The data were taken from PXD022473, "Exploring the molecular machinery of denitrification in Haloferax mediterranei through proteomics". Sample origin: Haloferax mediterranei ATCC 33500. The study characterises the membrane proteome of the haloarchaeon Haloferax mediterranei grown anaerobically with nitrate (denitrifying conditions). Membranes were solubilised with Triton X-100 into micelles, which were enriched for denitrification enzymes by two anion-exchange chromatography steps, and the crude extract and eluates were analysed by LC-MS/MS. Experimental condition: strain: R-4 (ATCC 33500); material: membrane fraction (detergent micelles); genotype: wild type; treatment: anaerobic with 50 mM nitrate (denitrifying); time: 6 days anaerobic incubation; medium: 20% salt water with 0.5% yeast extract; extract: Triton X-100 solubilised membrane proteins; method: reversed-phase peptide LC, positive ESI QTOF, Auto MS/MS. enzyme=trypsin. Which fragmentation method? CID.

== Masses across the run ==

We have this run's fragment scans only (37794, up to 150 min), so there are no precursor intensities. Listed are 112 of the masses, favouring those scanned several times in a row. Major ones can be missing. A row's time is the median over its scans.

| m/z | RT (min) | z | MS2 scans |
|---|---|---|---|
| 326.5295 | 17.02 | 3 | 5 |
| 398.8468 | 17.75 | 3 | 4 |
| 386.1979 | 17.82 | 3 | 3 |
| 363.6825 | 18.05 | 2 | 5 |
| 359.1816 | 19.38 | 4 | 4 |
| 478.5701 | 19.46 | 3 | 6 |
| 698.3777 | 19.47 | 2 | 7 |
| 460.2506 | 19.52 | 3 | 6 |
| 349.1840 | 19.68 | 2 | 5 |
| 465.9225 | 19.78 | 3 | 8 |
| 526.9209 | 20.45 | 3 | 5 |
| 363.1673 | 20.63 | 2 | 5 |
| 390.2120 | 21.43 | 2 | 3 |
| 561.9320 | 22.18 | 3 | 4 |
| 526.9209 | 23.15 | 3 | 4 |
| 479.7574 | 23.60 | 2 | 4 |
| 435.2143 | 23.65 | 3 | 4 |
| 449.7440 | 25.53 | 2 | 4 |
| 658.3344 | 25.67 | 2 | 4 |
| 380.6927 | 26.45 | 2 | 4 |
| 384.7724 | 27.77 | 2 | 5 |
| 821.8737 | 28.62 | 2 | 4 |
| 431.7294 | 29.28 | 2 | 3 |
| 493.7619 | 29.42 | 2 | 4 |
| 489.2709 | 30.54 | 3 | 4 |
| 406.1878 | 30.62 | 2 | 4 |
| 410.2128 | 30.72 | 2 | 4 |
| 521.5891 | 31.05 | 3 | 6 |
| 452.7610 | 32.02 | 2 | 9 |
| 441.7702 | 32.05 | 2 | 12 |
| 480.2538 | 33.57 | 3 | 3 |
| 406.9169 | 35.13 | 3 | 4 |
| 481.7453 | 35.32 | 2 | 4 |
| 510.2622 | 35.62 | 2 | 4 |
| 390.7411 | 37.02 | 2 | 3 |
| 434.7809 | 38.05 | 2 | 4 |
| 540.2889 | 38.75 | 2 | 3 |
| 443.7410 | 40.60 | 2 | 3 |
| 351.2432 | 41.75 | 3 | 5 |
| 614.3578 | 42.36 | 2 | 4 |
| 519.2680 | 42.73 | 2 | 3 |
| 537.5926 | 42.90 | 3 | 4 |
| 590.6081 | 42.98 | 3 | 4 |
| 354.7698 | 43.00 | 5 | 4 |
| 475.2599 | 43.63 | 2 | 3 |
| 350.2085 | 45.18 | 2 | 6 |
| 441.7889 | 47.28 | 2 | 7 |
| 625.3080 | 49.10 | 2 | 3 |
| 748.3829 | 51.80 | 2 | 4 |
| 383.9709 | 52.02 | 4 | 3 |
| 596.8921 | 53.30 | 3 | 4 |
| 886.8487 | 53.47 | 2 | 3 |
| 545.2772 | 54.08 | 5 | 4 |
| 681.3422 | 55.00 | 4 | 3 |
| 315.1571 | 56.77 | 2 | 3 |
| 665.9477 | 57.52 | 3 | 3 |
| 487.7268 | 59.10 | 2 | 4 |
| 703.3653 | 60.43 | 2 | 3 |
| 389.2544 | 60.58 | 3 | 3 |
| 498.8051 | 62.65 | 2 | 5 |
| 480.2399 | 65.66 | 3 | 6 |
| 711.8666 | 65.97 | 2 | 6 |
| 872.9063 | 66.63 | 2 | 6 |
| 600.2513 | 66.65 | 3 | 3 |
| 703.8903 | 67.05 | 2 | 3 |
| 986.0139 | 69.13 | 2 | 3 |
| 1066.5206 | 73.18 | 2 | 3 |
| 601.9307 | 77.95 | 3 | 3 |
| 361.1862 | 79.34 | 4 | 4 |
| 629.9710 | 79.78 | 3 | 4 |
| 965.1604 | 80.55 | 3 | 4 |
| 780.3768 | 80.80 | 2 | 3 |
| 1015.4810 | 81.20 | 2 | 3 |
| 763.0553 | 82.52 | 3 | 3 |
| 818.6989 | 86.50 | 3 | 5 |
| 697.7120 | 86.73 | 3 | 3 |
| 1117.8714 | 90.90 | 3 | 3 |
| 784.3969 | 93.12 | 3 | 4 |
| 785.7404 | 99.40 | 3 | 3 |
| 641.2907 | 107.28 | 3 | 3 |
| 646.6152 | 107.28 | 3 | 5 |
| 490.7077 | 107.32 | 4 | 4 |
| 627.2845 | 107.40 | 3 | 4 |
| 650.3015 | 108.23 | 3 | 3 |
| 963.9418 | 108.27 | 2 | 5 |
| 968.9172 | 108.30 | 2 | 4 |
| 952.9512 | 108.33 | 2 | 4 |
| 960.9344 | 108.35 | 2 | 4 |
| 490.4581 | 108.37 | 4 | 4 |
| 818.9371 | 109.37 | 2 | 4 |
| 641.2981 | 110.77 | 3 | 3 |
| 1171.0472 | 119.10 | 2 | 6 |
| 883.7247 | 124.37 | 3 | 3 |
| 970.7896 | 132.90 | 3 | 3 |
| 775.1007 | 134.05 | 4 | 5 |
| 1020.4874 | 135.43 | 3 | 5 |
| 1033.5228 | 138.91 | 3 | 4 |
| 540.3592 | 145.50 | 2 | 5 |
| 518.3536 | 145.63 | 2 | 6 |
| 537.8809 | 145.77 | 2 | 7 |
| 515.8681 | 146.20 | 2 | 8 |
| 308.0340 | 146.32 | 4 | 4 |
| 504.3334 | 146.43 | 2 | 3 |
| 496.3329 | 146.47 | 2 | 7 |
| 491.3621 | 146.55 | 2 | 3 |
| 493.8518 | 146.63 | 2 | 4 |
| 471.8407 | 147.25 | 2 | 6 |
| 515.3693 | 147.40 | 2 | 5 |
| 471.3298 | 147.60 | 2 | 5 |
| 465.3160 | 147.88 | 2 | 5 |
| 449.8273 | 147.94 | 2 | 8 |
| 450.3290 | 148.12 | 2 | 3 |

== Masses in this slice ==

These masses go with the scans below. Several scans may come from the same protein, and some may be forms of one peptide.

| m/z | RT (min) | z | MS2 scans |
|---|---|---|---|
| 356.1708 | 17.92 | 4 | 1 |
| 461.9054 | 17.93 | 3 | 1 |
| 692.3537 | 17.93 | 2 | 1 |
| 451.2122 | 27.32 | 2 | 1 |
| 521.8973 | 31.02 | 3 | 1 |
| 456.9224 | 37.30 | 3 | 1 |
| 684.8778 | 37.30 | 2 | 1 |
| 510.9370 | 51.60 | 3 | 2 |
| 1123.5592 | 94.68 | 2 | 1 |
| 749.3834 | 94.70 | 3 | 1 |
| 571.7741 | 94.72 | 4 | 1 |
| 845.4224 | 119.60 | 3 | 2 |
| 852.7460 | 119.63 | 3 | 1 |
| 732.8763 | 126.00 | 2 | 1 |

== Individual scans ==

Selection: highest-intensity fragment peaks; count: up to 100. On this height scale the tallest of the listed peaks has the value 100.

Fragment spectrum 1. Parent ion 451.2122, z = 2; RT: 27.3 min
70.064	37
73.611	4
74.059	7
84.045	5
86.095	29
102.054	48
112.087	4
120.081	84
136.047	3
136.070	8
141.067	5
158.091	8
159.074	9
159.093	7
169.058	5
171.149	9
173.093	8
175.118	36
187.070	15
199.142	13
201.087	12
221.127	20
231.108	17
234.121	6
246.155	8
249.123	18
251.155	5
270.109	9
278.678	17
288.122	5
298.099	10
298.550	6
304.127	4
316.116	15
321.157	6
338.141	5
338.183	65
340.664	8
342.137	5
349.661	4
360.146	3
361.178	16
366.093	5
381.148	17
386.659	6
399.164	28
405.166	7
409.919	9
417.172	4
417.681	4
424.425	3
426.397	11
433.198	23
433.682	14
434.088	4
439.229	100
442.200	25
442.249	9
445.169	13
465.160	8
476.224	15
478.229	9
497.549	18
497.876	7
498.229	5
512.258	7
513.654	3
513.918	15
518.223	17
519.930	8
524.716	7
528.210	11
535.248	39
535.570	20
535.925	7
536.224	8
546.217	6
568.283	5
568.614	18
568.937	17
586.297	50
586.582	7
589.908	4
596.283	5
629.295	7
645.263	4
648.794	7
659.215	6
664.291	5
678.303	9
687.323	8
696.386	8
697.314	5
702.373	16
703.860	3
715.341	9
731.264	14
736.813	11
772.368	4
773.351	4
Best match: EGEFTYR
Confidence in the match: strong, 90%
Source protein: Small ribosomal subunit protein uS19 (rps19, I3R7Q5)
What each peak is: {"175.12": "y1", "338.18": "y2", "439.23": "y3", "586.30": "y4", "715.34": "y5", "772.37": "y6", "187.07": "b2", "316.12": "b3", "158.09": "y1-NH3", "321.16": "y2-NH3", "568.28": "y4-H2O", "349.66": "y5-NH3++", "169.06": "b2-H2O", "298.10": "b3-H2O", "445.17": "b4-H2O", "546.22": "b5-H2O", "102.05": "a1", "159.07": "a2", "288.12": "a3", "442.20": "p-H2O++", "74.06": "immonium T", "84.05": "immonium E-H2O", "112.09": "immonium R-NH3", "120.08": "immonium F"}

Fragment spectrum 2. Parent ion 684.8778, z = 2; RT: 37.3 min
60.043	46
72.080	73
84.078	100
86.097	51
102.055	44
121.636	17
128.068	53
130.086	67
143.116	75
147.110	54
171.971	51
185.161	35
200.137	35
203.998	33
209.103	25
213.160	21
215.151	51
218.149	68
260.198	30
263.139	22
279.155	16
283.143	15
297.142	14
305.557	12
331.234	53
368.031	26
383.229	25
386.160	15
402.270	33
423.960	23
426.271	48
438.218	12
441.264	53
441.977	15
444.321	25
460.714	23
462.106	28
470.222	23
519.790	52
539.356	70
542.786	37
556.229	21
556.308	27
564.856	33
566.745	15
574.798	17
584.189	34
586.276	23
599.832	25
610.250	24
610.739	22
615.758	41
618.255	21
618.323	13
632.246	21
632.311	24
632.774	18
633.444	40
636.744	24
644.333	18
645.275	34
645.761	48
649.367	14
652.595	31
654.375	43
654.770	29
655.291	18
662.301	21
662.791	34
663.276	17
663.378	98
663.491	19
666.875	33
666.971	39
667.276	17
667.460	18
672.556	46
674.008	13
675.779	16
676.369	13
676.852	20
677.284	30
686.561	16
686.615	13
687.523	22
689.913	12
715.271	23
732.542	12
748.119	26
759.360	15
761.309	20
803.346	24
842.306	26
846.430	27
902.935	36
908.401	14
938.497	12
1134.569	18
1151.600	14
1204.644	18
Best match: GLSTEHEK[+43.0058]LLAK
Confidence in the match: strong, 90%
Source protein: Small ribosomal subunit protein uS19 (rps19, I3R7Q5)
What each peak is: {"147.11": "y1", "218.15": "y2", "331.23": "y3", "444.32": "y4", "441.26": "y7++", "556.31": "y9++", "599.83": "y10++", "1151.60": "b10", "130.09": "y1-NH3", "200.14": "y2-H2O", "470.22": "b5-H2O", "908.40": "b8-NH3", "1134.57": "b10-NH3", "1204.64": "b11-H2O", "143.12": "a2", "676.37": "p-NH3++", "60.04": "immonium S", "86.10": "immonium L/I", "102.06": "immonium E"}

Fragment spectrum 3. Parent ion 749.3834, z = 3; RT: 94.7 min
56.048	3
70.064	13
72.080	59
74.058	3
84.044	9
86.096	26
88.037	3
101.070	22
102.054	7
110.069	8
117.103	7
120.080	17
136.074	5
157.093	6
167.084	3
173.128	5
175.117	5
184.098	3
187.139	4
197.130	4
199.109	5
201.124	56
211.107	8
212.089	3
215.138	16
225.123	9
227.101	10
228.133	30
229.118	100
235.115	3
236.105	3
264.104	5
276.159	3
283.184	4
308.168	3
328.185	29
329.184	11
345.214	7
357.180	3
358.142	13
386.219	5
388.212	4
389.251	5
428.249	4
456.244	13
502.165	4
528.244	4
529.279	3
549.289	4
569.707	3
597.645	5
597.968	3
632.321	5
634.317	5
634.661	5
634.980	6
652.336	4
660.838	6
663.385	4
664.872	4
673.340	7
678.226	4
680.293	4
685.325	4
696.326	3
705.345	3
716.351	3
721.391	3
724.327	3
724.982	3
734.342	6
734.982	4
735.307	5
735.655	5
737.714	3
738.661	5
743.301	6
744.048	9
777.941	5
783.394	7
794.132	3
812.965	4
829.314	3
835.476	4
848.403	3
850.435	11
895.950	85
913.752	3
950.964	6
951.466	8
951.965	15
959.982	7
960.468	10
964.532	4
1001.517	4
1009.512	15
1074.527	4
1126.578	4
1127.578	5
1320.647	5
Best match: VEVQPEMIGHYLGEFQLTR
Confidence in the match: very strong, 99%
Source protein: Small ribosomal subunit protein uS19 (rps19, I3R7Q5)
What each peak is: {"175.12": "y1", "389.25": "y3", "850.44": "y7", "1126.58": "y9", "632.32": "y10++", "1320.65": "y11", "660.84": "y11++", "895.95": "y15++", "959.98": "y16++", "1009.51": "y17++", "673.34": "y17+++", "716.35": "y18+++", "229.12": "b2", "328.19": "b3", "456.24": "b4", "388.21": "y6-H2O++", "652.34": "y11-NH3++", "950.96": "y16-H2O++", "951.47": "y16-NH3++", "211.11": "b2-H2O", "201.12": "a2", "428.25": "a4", "215.14": "int(LT)", "227.10": "int(PE)", "228.13": "int(VQ)", "308.17": "int(IGH)", "358.14": "int(PEM)", "528.24": "int(PEMIG)", "70.06": "immonium P", "72.08": "immonium V", "84.04": "immonium E-H2O", "86.10": "immonium L/I", "101.07": "immonium Q", "102.05": "immonium E", "110.07": "immonium H", "120.08": "immonium F", "136.07": "immonium Y", "951.97": "y16-NH3++ isotope", "1127.58": "y9 isotope"}

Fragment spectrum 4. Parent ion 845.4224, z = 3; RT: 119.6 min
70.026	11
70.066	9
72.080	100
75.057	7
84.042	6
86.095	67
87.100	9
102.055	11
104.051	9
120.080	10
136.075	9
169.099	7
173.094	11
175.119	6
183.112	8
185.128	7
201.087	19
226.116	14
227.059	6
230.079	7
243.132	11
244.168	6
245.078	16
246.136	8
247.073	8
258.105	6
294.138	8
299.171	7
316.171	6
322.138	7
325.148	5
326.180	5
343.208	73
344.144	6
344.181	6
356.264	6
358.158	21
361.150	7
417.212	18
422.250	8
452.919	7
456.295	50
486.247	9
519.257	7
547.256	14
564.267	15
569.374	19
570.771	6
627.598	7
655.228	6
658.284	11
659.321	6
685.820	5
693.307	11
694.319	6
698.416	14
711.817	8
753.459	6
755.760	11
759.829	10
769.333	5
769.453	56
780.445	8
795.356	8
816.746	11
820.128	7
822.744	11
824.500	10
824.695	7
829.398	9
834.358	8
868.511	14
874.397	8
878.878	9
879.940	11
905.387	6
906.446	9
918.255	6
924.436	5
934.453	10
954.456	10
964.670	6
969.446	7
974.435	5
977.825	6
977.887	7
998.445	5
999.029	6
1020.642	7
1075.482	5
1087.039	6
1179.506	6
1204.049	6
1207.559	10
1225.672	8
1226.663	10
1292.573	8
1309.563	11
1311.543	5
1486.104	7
Best match: GYTLEELQDMELDEVAELLPAR
Confidence in the match: very strong, 99%
Source protein: Small ribosomal subunit protein uS19 (rps19, I3R7Q5)
What each peak is: {"175.12": "y1", "343.21": "y3", "456.30": "y4", "569.37": "y5", "698.42": "y6", "769.45": "y7", "868.51": "y8", "1225.67": "y11", "322.14": "b3", "564.27": "b5", "693.31": "b6", "934.45": "b8", "1309.56": "b11", "326.18": "y3-NH3", "417.21": "b4-H2O", "201.09": "int(AE)", "243.13": "int(LE)", "245.08": "int(DE)", "247.07": "int(DM)", "344.14": "int(DEV)", "344.18": "int(TLE)", "358.16": "int(ELD)", "70.07": "immonium P", "72.08": "immonium V", "86.10": "immonium L/I", "102.06": "immonium E", "104.05": "immonium M", "136.08": "immonium Y"}

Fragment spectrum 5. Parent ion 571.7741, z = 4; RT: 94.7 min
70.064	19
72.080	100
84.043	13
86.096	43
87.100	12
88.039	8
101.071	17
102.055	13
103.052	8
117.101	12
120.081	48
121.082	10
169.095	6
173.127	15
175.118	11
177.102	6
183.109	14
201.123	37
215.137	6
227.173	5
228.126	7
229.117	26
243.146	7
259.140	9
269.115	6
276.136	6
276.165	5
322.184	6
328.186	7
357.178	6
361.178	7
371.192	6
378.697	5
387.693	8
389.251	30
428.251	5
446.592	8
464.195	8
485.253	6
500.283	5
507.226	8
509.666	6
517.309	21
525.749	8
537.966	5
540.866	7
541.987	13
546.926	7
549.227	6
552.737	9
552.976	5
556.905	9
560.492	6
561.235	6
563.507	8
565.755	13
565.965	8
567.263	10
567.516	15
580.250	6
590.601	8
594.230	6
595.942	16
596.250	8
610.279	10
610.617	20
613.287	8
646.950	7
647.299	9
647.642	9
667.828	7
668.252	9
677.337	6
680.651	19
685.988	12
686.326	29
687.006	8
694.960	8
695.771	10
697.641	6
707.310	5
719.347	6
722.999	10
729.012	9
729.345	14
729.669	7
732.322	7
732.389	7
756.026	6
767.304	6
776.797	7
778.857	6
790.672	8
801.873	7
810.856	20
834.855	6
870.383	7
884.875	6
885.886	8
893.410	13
Relative to scan 3, this peptide measures about 37.94 Da heavier. The peaks in common include scan 3's b2, b3, y1 and y3. Shifted by that mass, divided by the ion's charge: that scan's y17+++ to 685.99, y18+++ to 729.01.
Best match: VEVQPEMIGHYLGEFQLTR + a calcium ion in place of two protons (+37.947 Da) (site open)
Confidence in the match: strong, 90%
Source protein: Small ribosomal subunit protein uS19 (rps19, I3R7Q5)
What each peak is: {"175.12": "y1", "276.17": "y2", "389.25": "y3", "517.31": "y4", "801.87": "y13++", "610.28": "y15+++", "685.99": "y17+++", "729.01": "y18+++", "229.12": "b2", "328.19": "b3", "810.86": "b14++", "259.14": "y2-NH3", "500.28": "y4-NH3", "870.38": "y7-H2O", "201.12": "a2", "567.26": "p-H2O++++", "567.52": "p-NH3++++", "357.18": "int(EVQ)", "70.06": "immonium P", "72.08": "immonium V", "84.04": "immonium E-H2O", "86.10": "immonium L/I", "101.07": "immonium Q", "102.06": "immonium E", "120.08": "immonium F", "121.08": "immonium F isotope", "610.62": "y15+++ isotope", "729.35": "y18+++ isotope"}

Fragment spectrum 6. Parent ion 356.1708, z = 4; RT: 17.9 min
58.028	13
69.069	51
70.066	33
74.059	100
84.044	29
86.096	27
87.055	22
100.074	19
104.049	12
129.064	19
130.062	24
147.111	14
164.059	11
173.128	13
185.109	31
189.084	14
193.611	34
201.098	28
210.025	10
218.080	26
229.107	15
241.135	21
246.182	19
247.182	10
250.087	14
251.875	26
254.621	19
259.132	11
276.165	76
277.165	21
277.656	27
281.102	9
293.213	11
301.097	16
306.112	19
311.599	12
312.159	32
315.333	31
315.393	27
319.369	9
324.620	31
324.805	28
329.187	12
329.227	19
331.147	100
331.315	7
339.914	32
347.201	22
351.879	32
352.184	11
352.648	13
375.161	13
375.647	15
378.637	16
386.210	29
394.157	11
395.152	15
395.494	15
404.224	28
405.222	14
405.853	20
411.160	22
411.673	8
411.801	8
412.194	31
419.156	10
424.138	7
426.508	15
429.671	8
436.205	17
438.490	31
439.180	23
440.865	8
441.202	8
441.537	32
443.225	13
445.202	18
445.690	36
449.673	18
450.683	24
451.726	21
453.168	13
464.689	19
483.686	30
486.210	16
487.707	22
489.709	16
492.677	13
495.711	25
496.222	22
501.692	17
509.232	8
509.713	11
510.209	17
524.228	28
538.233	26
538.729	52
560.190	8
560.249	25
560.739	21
Best match: unknown

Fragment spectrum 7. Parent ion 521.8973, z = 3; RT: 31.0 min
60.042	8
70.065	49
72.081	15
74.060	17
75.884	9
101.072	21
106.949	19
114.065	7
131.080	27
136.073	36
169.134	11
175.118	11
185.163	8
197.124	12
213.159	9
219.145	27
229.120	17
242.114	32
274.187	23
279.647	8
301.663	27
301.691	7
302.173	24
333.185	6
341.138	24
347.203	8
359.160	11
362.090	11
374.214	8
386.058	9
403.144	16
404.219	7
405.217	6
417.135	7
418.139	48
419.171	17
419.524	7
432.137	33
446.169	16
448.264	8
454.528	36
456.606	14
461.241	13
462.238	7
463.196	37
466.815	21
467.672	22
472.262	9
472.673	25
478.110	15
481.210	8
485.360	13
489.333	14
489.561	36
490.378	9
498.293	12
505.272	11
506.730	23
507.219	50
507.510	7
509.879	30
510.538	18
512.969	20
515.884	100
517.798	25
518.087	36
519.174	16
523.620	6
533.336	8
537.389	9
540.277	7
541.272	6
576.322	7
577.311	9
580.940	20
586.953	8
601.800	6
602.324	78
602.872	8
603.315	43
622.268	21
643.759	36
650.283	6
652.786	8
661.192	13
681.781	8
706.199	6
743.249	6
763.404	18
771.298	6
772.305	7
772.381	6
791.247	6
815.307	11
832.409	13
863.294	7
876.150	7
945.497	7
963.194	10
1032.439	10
Best match: SATYESGEVPTGTAR, carrying a potassium ion in place of a proton (+37.956 Da) at an undetermined site
Confidence in the match: strong, 90%
Source protein: NADH dehydrogenase (nuoA, I3R384)
What each peak is: {"175.12": "y1", "347.20": "y3", "404.22": "y4", "505.27": "y5", "602.32": "y6", "301.66": "y6++", "506.73": "y10++", "652.79": "y12++", "863.29": "b8", "242.11": "b3-H2O", "131.08": "a2", "515.88": "p-H2O+++", "70.07": "immonium P", "72.08": "immonium V", "74.06": "immonium T", "136.07": "immonium Y"}

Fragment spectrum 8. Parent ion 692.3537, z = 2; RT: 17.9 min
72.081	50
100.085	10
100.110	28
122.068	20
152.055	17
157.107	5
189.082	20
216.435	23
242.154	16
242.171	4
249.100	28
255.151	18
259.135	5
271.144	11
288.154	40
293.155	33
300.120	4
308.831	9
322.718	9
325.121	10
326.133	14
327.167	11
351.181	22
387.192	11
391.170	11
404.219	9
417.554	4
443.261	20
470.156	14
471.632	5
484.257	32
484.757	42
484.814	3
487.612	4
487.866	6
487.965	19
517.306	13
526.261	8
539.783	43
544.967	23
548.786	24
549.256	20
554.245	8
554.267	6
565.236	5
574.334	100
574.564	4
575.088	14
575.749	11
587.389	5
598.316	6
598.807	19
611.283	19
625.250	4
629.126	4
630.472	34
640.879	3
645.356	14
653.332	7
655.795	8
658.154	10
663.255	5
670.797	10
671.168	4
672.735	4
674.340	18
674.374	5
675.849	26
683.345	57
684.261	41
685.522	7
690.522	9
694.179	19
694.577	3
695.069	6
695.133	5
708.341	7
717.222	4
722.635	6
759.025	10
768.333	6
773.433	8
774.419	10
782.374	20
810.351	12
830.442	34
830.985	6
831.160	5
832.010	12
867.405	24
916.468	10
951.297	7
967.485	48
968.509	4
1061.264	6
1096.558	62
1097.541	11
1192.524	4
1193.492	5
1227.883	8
Best match: TSVEHGQAGIGATR
Confidence in the match: very strong, 99%
Source protein: Small ribosomal subunit protein uS19 (rps19, I3R7Q5)
What each peak is: {"404.22": "y4", "517.31": "y5", "574.33": "y6", "645.36": "y7", "773.43": "y8", "830.44": "y9", "484.26": "y10++", "1096.56": "y11", "548.79": "y11++", "598.32": "y12++", "288.15": "b3", "554.27": "b5", "611.28": "b6", "867.41": "b9", "259.14": "y2-NH3", "387.19": "y4-NH3", "539.78": "y11-H2O++", "526.26": "a5", "683.35": "p-H2O++", "72.08": "immonium V"}

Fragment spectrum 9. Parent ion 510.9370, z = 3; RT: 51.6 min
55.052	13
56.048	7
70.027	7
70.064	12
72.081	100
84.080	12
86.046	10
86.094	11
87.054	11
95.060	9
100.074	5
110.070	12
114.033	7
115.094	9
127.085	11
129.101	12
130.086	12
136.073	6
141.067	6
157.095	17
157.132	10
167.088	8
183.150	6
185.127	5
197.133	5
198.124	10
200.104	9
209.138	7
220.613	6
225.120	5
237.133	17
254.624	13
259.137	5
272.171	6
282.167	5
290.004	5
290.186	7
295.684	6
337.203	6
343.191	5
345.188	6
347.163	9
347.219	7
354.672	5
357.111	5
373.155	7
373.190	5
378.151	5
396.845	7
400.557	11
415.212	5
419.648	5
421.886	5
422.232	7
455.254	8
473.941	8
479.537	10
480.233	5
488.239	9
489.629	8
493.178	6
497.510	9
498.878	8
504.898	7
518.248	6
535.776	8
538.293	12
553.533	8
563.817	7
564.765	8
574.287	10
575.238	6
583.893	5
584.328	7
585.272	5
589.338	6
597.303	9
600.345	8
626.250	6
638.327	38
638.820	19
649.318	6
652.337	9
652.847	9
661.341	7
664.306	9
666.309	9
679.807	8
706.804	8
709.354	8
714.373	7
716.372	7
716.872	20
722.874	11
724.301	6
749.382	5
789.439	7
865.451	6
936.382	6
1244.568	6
Best match: no peptide assigned

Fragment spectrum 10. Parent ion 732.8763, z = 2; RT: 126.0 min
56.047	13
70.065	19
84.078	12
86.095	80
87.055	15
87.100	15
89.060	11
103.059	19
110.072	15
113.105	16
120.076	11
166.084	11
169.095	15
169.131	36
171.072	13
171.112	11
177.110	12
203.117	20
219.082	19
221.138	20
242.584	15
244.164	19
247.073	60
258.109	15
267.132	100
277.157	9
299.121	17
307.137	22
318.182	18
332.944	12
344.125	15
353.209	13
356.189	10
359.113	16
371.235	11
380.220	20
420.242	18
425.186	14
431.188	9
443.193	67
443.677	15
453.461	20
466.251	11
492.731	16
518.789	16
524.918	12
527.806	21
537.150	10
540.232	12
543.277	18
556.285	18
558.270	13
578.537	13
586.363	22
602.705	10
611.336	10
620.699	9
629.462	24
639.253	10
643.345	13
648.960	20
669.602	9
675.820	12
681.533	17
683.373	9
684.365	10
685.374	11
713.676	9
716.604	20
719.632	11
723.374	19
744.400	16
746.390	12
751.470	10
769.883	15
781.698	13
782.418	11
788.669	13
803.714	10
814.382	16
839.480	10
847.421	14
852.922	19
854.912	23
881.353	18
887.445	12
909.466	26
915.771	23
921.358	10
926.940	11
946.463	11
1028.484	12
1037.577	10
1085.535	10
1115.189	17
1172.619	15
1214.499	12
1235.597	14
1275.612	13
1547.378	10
Best match: DMPVLPEFVGLTF
Confidence in the match: very strong, 99%
Source protein: Small ribosomal subunit protein uS19 (rps19, I3R7Q5)
What each peak is: {"166.08": "y1", "267.13": "y2", "380.22": "y3", "683.37": "y6", "909.47": "y8", "247.07": "b2", "344.13": "b3", "443.19": "b4", "1085.54": "b10", "425.19": "b4-H2O", "219.08": "a2", "643.35": "int(PEFVGL)", "70.07": "immonium P", "86.10": "immonium L/I", "87.10": "immonium L/I isotope"}

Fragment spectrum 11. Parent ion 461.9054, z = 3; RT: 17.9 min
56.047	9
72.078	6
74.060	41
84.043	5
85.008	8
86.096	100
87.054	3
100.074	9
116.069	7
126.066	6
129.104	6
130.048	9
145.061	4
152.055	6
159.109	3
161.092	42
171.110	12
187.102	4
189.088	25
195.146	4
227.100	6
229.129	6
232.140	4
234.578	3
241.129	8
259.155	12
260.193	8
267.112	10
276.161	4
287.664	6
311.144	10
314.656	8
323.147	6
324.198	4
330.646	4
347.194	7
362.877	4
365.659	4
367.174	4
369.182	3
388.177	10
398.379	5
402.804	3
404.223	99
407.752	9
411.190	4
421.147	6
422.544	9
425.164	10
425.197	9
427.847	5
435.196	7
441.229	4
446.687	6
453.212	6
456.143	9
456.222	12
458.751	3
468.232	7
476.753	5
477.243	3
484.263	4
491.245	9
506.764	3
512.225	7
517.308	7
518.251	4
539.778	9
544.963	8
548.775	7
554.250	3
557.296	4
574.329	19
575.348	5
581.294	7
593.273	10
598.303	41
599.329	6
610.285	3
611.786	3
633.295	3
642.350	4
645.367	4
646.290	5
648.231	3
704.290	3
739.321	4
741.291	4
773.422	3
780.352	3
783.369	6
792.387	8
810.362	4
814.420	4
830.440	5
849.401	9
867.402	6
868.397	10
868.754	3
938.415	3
Same neutral mass as scan 8, in a different charge state and at about the same time. The peaks in common include that scan's y5, y6, y7, y8, y9, y10++, y11++ and y12++.
Best match: TSVEHGQAGIGATR
Confidence in the match: very strong, 99%
Source protein: Small ribosomal subunit protein uS19 (rps19, I3R7Q5)
What each peak is: {"276.16": "y2", "404.22": "y4", "517.31": "y5", "259.16": "y5++", "574.33": "y6", "287.66": "y6++", "645.37": "y7", "773.42": "y8", "830.44": "y9", "484.26": "y10++", "548.78": "y11++", "598.30": "y12++", "189.09": "b2", "554.25": "b5", "739.32": "b7", "810.36": "b8", "867.40": "b9", "557.30": "y6-NH3", "539.78": "y11-H2O++", "593.27": "b6-H2O", "849.40": "b9-H2O", "425.20": "b9-H2O++", "74.06": "a1", "161.09": "a2", "456.22": "p-NH3+++", "323.15": "int(HGQ)", "72.08": "immonium V", "84.04": "immonium E-H2O", "86.10": "immonium L/I"}

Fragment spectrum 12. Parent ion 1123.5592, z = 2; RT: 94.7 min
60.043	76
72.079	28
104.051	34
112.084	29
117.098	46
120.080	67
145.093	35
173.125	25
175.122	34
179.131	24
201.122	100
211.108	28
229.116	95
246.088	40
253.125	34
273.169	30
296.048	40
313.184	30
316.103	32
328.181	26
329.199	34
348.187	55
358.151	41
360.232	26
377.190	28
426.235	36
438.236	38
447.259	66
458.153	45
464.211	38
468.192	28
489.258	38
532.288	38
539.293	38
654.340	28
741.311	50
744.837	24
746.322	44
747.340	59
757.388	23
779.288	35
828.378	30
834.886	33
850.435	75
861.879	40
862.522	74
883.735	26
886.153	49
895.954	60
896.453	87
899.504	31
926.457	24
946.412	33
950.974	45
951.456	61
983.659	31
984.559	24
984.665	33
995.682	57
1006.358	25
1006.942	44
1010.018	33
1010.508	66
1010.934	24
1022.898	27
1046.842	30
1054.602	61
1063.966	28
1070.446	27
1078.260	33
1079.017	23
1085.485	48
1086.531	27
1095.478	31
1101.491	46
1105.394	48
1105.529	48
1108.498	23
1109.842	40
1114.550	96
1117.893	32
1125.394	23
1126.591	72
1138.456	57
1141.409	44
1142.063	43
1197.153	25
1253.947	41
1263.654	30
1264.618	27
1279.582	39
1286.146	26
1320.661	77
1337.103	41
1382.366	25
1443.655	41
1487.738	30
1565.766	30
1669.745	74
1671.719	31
Same neutral mass as scan 3, at another charge and at about the same time. Shared peaks include that scan's b2, b3, y1, y7, y9, y11 and y15++.
Best match: VEVQPEMIGHYLGEFQLTR
Confidence in the match: strong, 90%
Source protein: Small ribosomal subunit protein uS19 (rps19, I3R7Q5)
What each peak is: {"175.12": "y1", "850.44": "y7", "1126.59": "y9", "1263.65": "y10", "1320.66": "y11", "895.95": "y15++", "229.12": "b2", "328.18": "b3", "926.46": "b8", "950.97": "y16-H2O++", "951.46": "y16-NH3++", "211.11": "b2-H2O", "438.24": "b4-H2O", "201.12": "a2", "1114.55": "p-H2O++", "358.15": "int(GHY)", "72.08": "immonium V", "104.05": "immonium M", "120.08": "immonium F", "896.45": "y15++ isotope"}

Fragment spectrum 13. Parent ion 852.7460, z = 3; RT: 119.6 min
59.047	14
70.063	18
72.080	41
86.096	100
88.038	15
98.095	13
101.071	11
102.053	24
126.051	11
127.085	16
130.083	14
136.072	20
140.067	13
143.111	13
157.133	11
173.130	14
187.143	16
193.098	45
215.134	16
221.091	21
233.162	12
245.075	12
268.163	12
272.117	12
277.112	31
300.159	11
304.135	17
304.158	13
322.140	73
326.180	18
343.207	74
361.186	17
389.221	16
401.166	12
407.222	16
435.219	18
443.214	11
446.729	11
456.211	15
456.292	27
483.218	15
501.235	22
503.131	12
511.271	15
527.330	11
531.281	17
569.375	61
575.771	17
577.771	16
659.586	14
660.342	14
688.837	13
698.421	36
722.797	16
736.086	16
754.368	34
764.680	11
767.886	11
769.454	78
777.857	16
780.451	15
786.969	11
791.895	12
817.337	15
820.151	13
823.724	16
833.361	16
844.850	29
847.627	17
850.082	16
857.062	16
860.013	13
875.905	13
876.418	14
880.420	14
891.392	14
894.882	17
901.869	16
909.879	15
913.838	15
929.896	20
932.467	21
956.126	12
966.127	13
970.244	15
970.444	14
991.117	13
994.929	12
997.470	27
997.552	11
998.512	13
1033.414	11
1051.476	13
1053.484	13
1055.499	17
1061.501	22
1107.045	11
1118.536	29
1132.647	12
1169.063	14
Relative to scan 4, this peptide measures about 21.97 Da heavier. The peaks in common include that scan's b3, y3, y4, y5, y6 and y7.
Best match: GYTLEELQDMELDEVAELLPAR + a sodium ion in place of a proton (+21.982 Da) (site open)
Confidence in the match: strong, 90%
Source protein: Small ribosomal subunit protein uS19 (rps19, I3R7Q5)
What each peak is: {"343.21": "y3", "456.29": "y4", "569.38": "y5", "698.42": "y6", "769.45": "y7", "997.55": "y9", "754.37": "y13++", "875.91": "y15++", "932.47": "y16++", "1061.50": "y18++", "221.09": "b2", "322.14": "b3", "435.22": "b4", "326.18": "y3-NH3", "304.14": "b3-H2O", "193.10": "a2", "70.06": "immonium P", "72.08": "immonium V", "86.10": "immonium L/I", "88.04": "immonium D", "101.07": "immonium Q", "102.05": "immonium E"}

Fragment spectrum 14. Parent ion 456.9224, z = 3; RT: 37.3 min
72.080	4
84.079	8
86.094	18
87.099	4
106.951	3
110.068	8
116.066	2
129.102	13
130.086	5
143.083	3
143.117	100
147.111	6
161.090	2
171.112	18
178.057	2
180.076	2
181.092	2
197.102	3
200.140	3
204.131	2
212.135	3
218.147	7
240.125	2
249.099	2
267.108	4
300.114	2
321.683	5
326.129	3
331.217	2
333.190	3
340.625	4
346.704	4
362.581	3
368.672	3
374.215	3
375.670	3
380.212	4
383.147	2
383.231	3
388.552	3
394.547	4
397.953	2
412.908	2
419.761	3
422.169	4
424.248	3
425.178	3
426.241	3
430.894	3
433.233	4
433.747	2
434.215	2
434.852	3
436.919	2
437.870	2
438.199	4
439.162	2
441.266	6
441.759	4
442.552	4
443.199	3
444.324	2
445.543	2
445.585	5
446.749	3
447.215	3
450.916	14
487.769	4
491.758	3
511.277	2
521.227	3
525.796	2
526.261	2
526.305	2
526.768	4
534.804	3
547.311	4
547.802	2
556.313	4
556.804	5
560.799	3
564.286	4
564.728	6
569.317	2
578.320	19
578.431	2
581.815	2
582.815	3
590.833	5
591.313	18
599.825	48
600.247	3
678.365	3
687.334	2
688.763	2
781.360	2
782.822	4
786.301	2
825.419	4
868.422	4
Same neutral mass as scan 2, in a different charge state and at about the same time. Shared peaks include scan 2's y1, y2, y4, y7++, y9++ and y10++.
Best match: GLSTEHEK[+43.0058]LLAK
Confidence in the match: strong, 85%
Source protein: Small ribosomal subunit protein uS19 (rps19, I3R7Q5)
What each peak is: {"147.11": "y1", "218.15": "y2", "444.32": "y4", "441.27": "y7++", "556.31": "y9++", "599.83": "y10++", "171.11": "b2", "129.10": "y1-H2O", "130.09": "y1-NH3", "200.14": "y2-H2O", "547.31": "y9-H2O++", "547.80": "y9-NH3++", "591.31": "y10-NH3++", "368.67": "b7-H2O++", "143.12": "a2", "450.92": "p-H2O+++", "249.10": "int(EH-H2O)", "267.11": "int(EH)", "84.08": "immonium K-NH3", "86.09": "immonium L/I", "87.10": "immonium L/I isotope"}

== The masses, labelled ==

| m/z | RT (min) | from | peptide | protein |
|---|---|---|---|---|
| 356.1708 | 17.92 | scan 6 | no label | - |
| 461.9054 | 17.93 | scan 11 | TSVEHGQAGIGATR | rps19 |
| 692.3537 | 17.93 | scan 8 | TSVEHGQAGIGATR | rps19 |
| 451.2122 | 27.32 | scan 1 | EGEFTYR | rps19 |
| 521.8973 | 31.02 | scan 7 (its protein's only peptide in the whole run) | SATYESGEVPTGTAR plus a potassium ion in place of a proton (+37.956 Da), site not determined | nuoA (rests on one peptide) |
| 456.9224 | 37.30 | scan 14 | GLSTEHEK[+43.0058]LLAK | rps19 |
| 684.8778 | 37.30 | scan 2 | GLSTEHEK[+43.0058]LLAK | rps19 |
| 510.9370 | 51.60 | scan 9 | no label | - |
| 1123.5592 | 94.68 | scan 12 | VEVQPEMIGHYLGEFQLTR | rps19 |
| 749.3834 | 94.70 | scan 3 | VEVQPEMIGHYLGEFQLTR | rps19 |
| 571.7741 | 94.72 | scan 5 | VEVQPEMIGHYLGEFQLTR plus a calcium ion in place of two protons (+37.947 Da), site not determined | rps19 |
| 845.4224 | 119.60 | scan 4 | GYTLEELQDMELDEVAELLPAR | rps19 |
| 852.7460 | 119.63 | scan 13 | GYTLEELQDMELDEVAELLPAR, carrying a sodium ion in place of a proton (+21.982 Da) at an undetermined site | rps19 |
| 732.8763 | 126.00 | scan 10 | DMPVLPEFVGLTF | rps19 |

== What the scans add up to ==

- Scans 1, 2, 3, 4, 5, 8, 10, 11, 12, 13 and 14: 6 peptides of Small ribosomal subunit protein uS19 (rps19, I3R7Q5). These scans cover residues 10-38, 46-57, 77-89 and 100-132 of its 140 residues.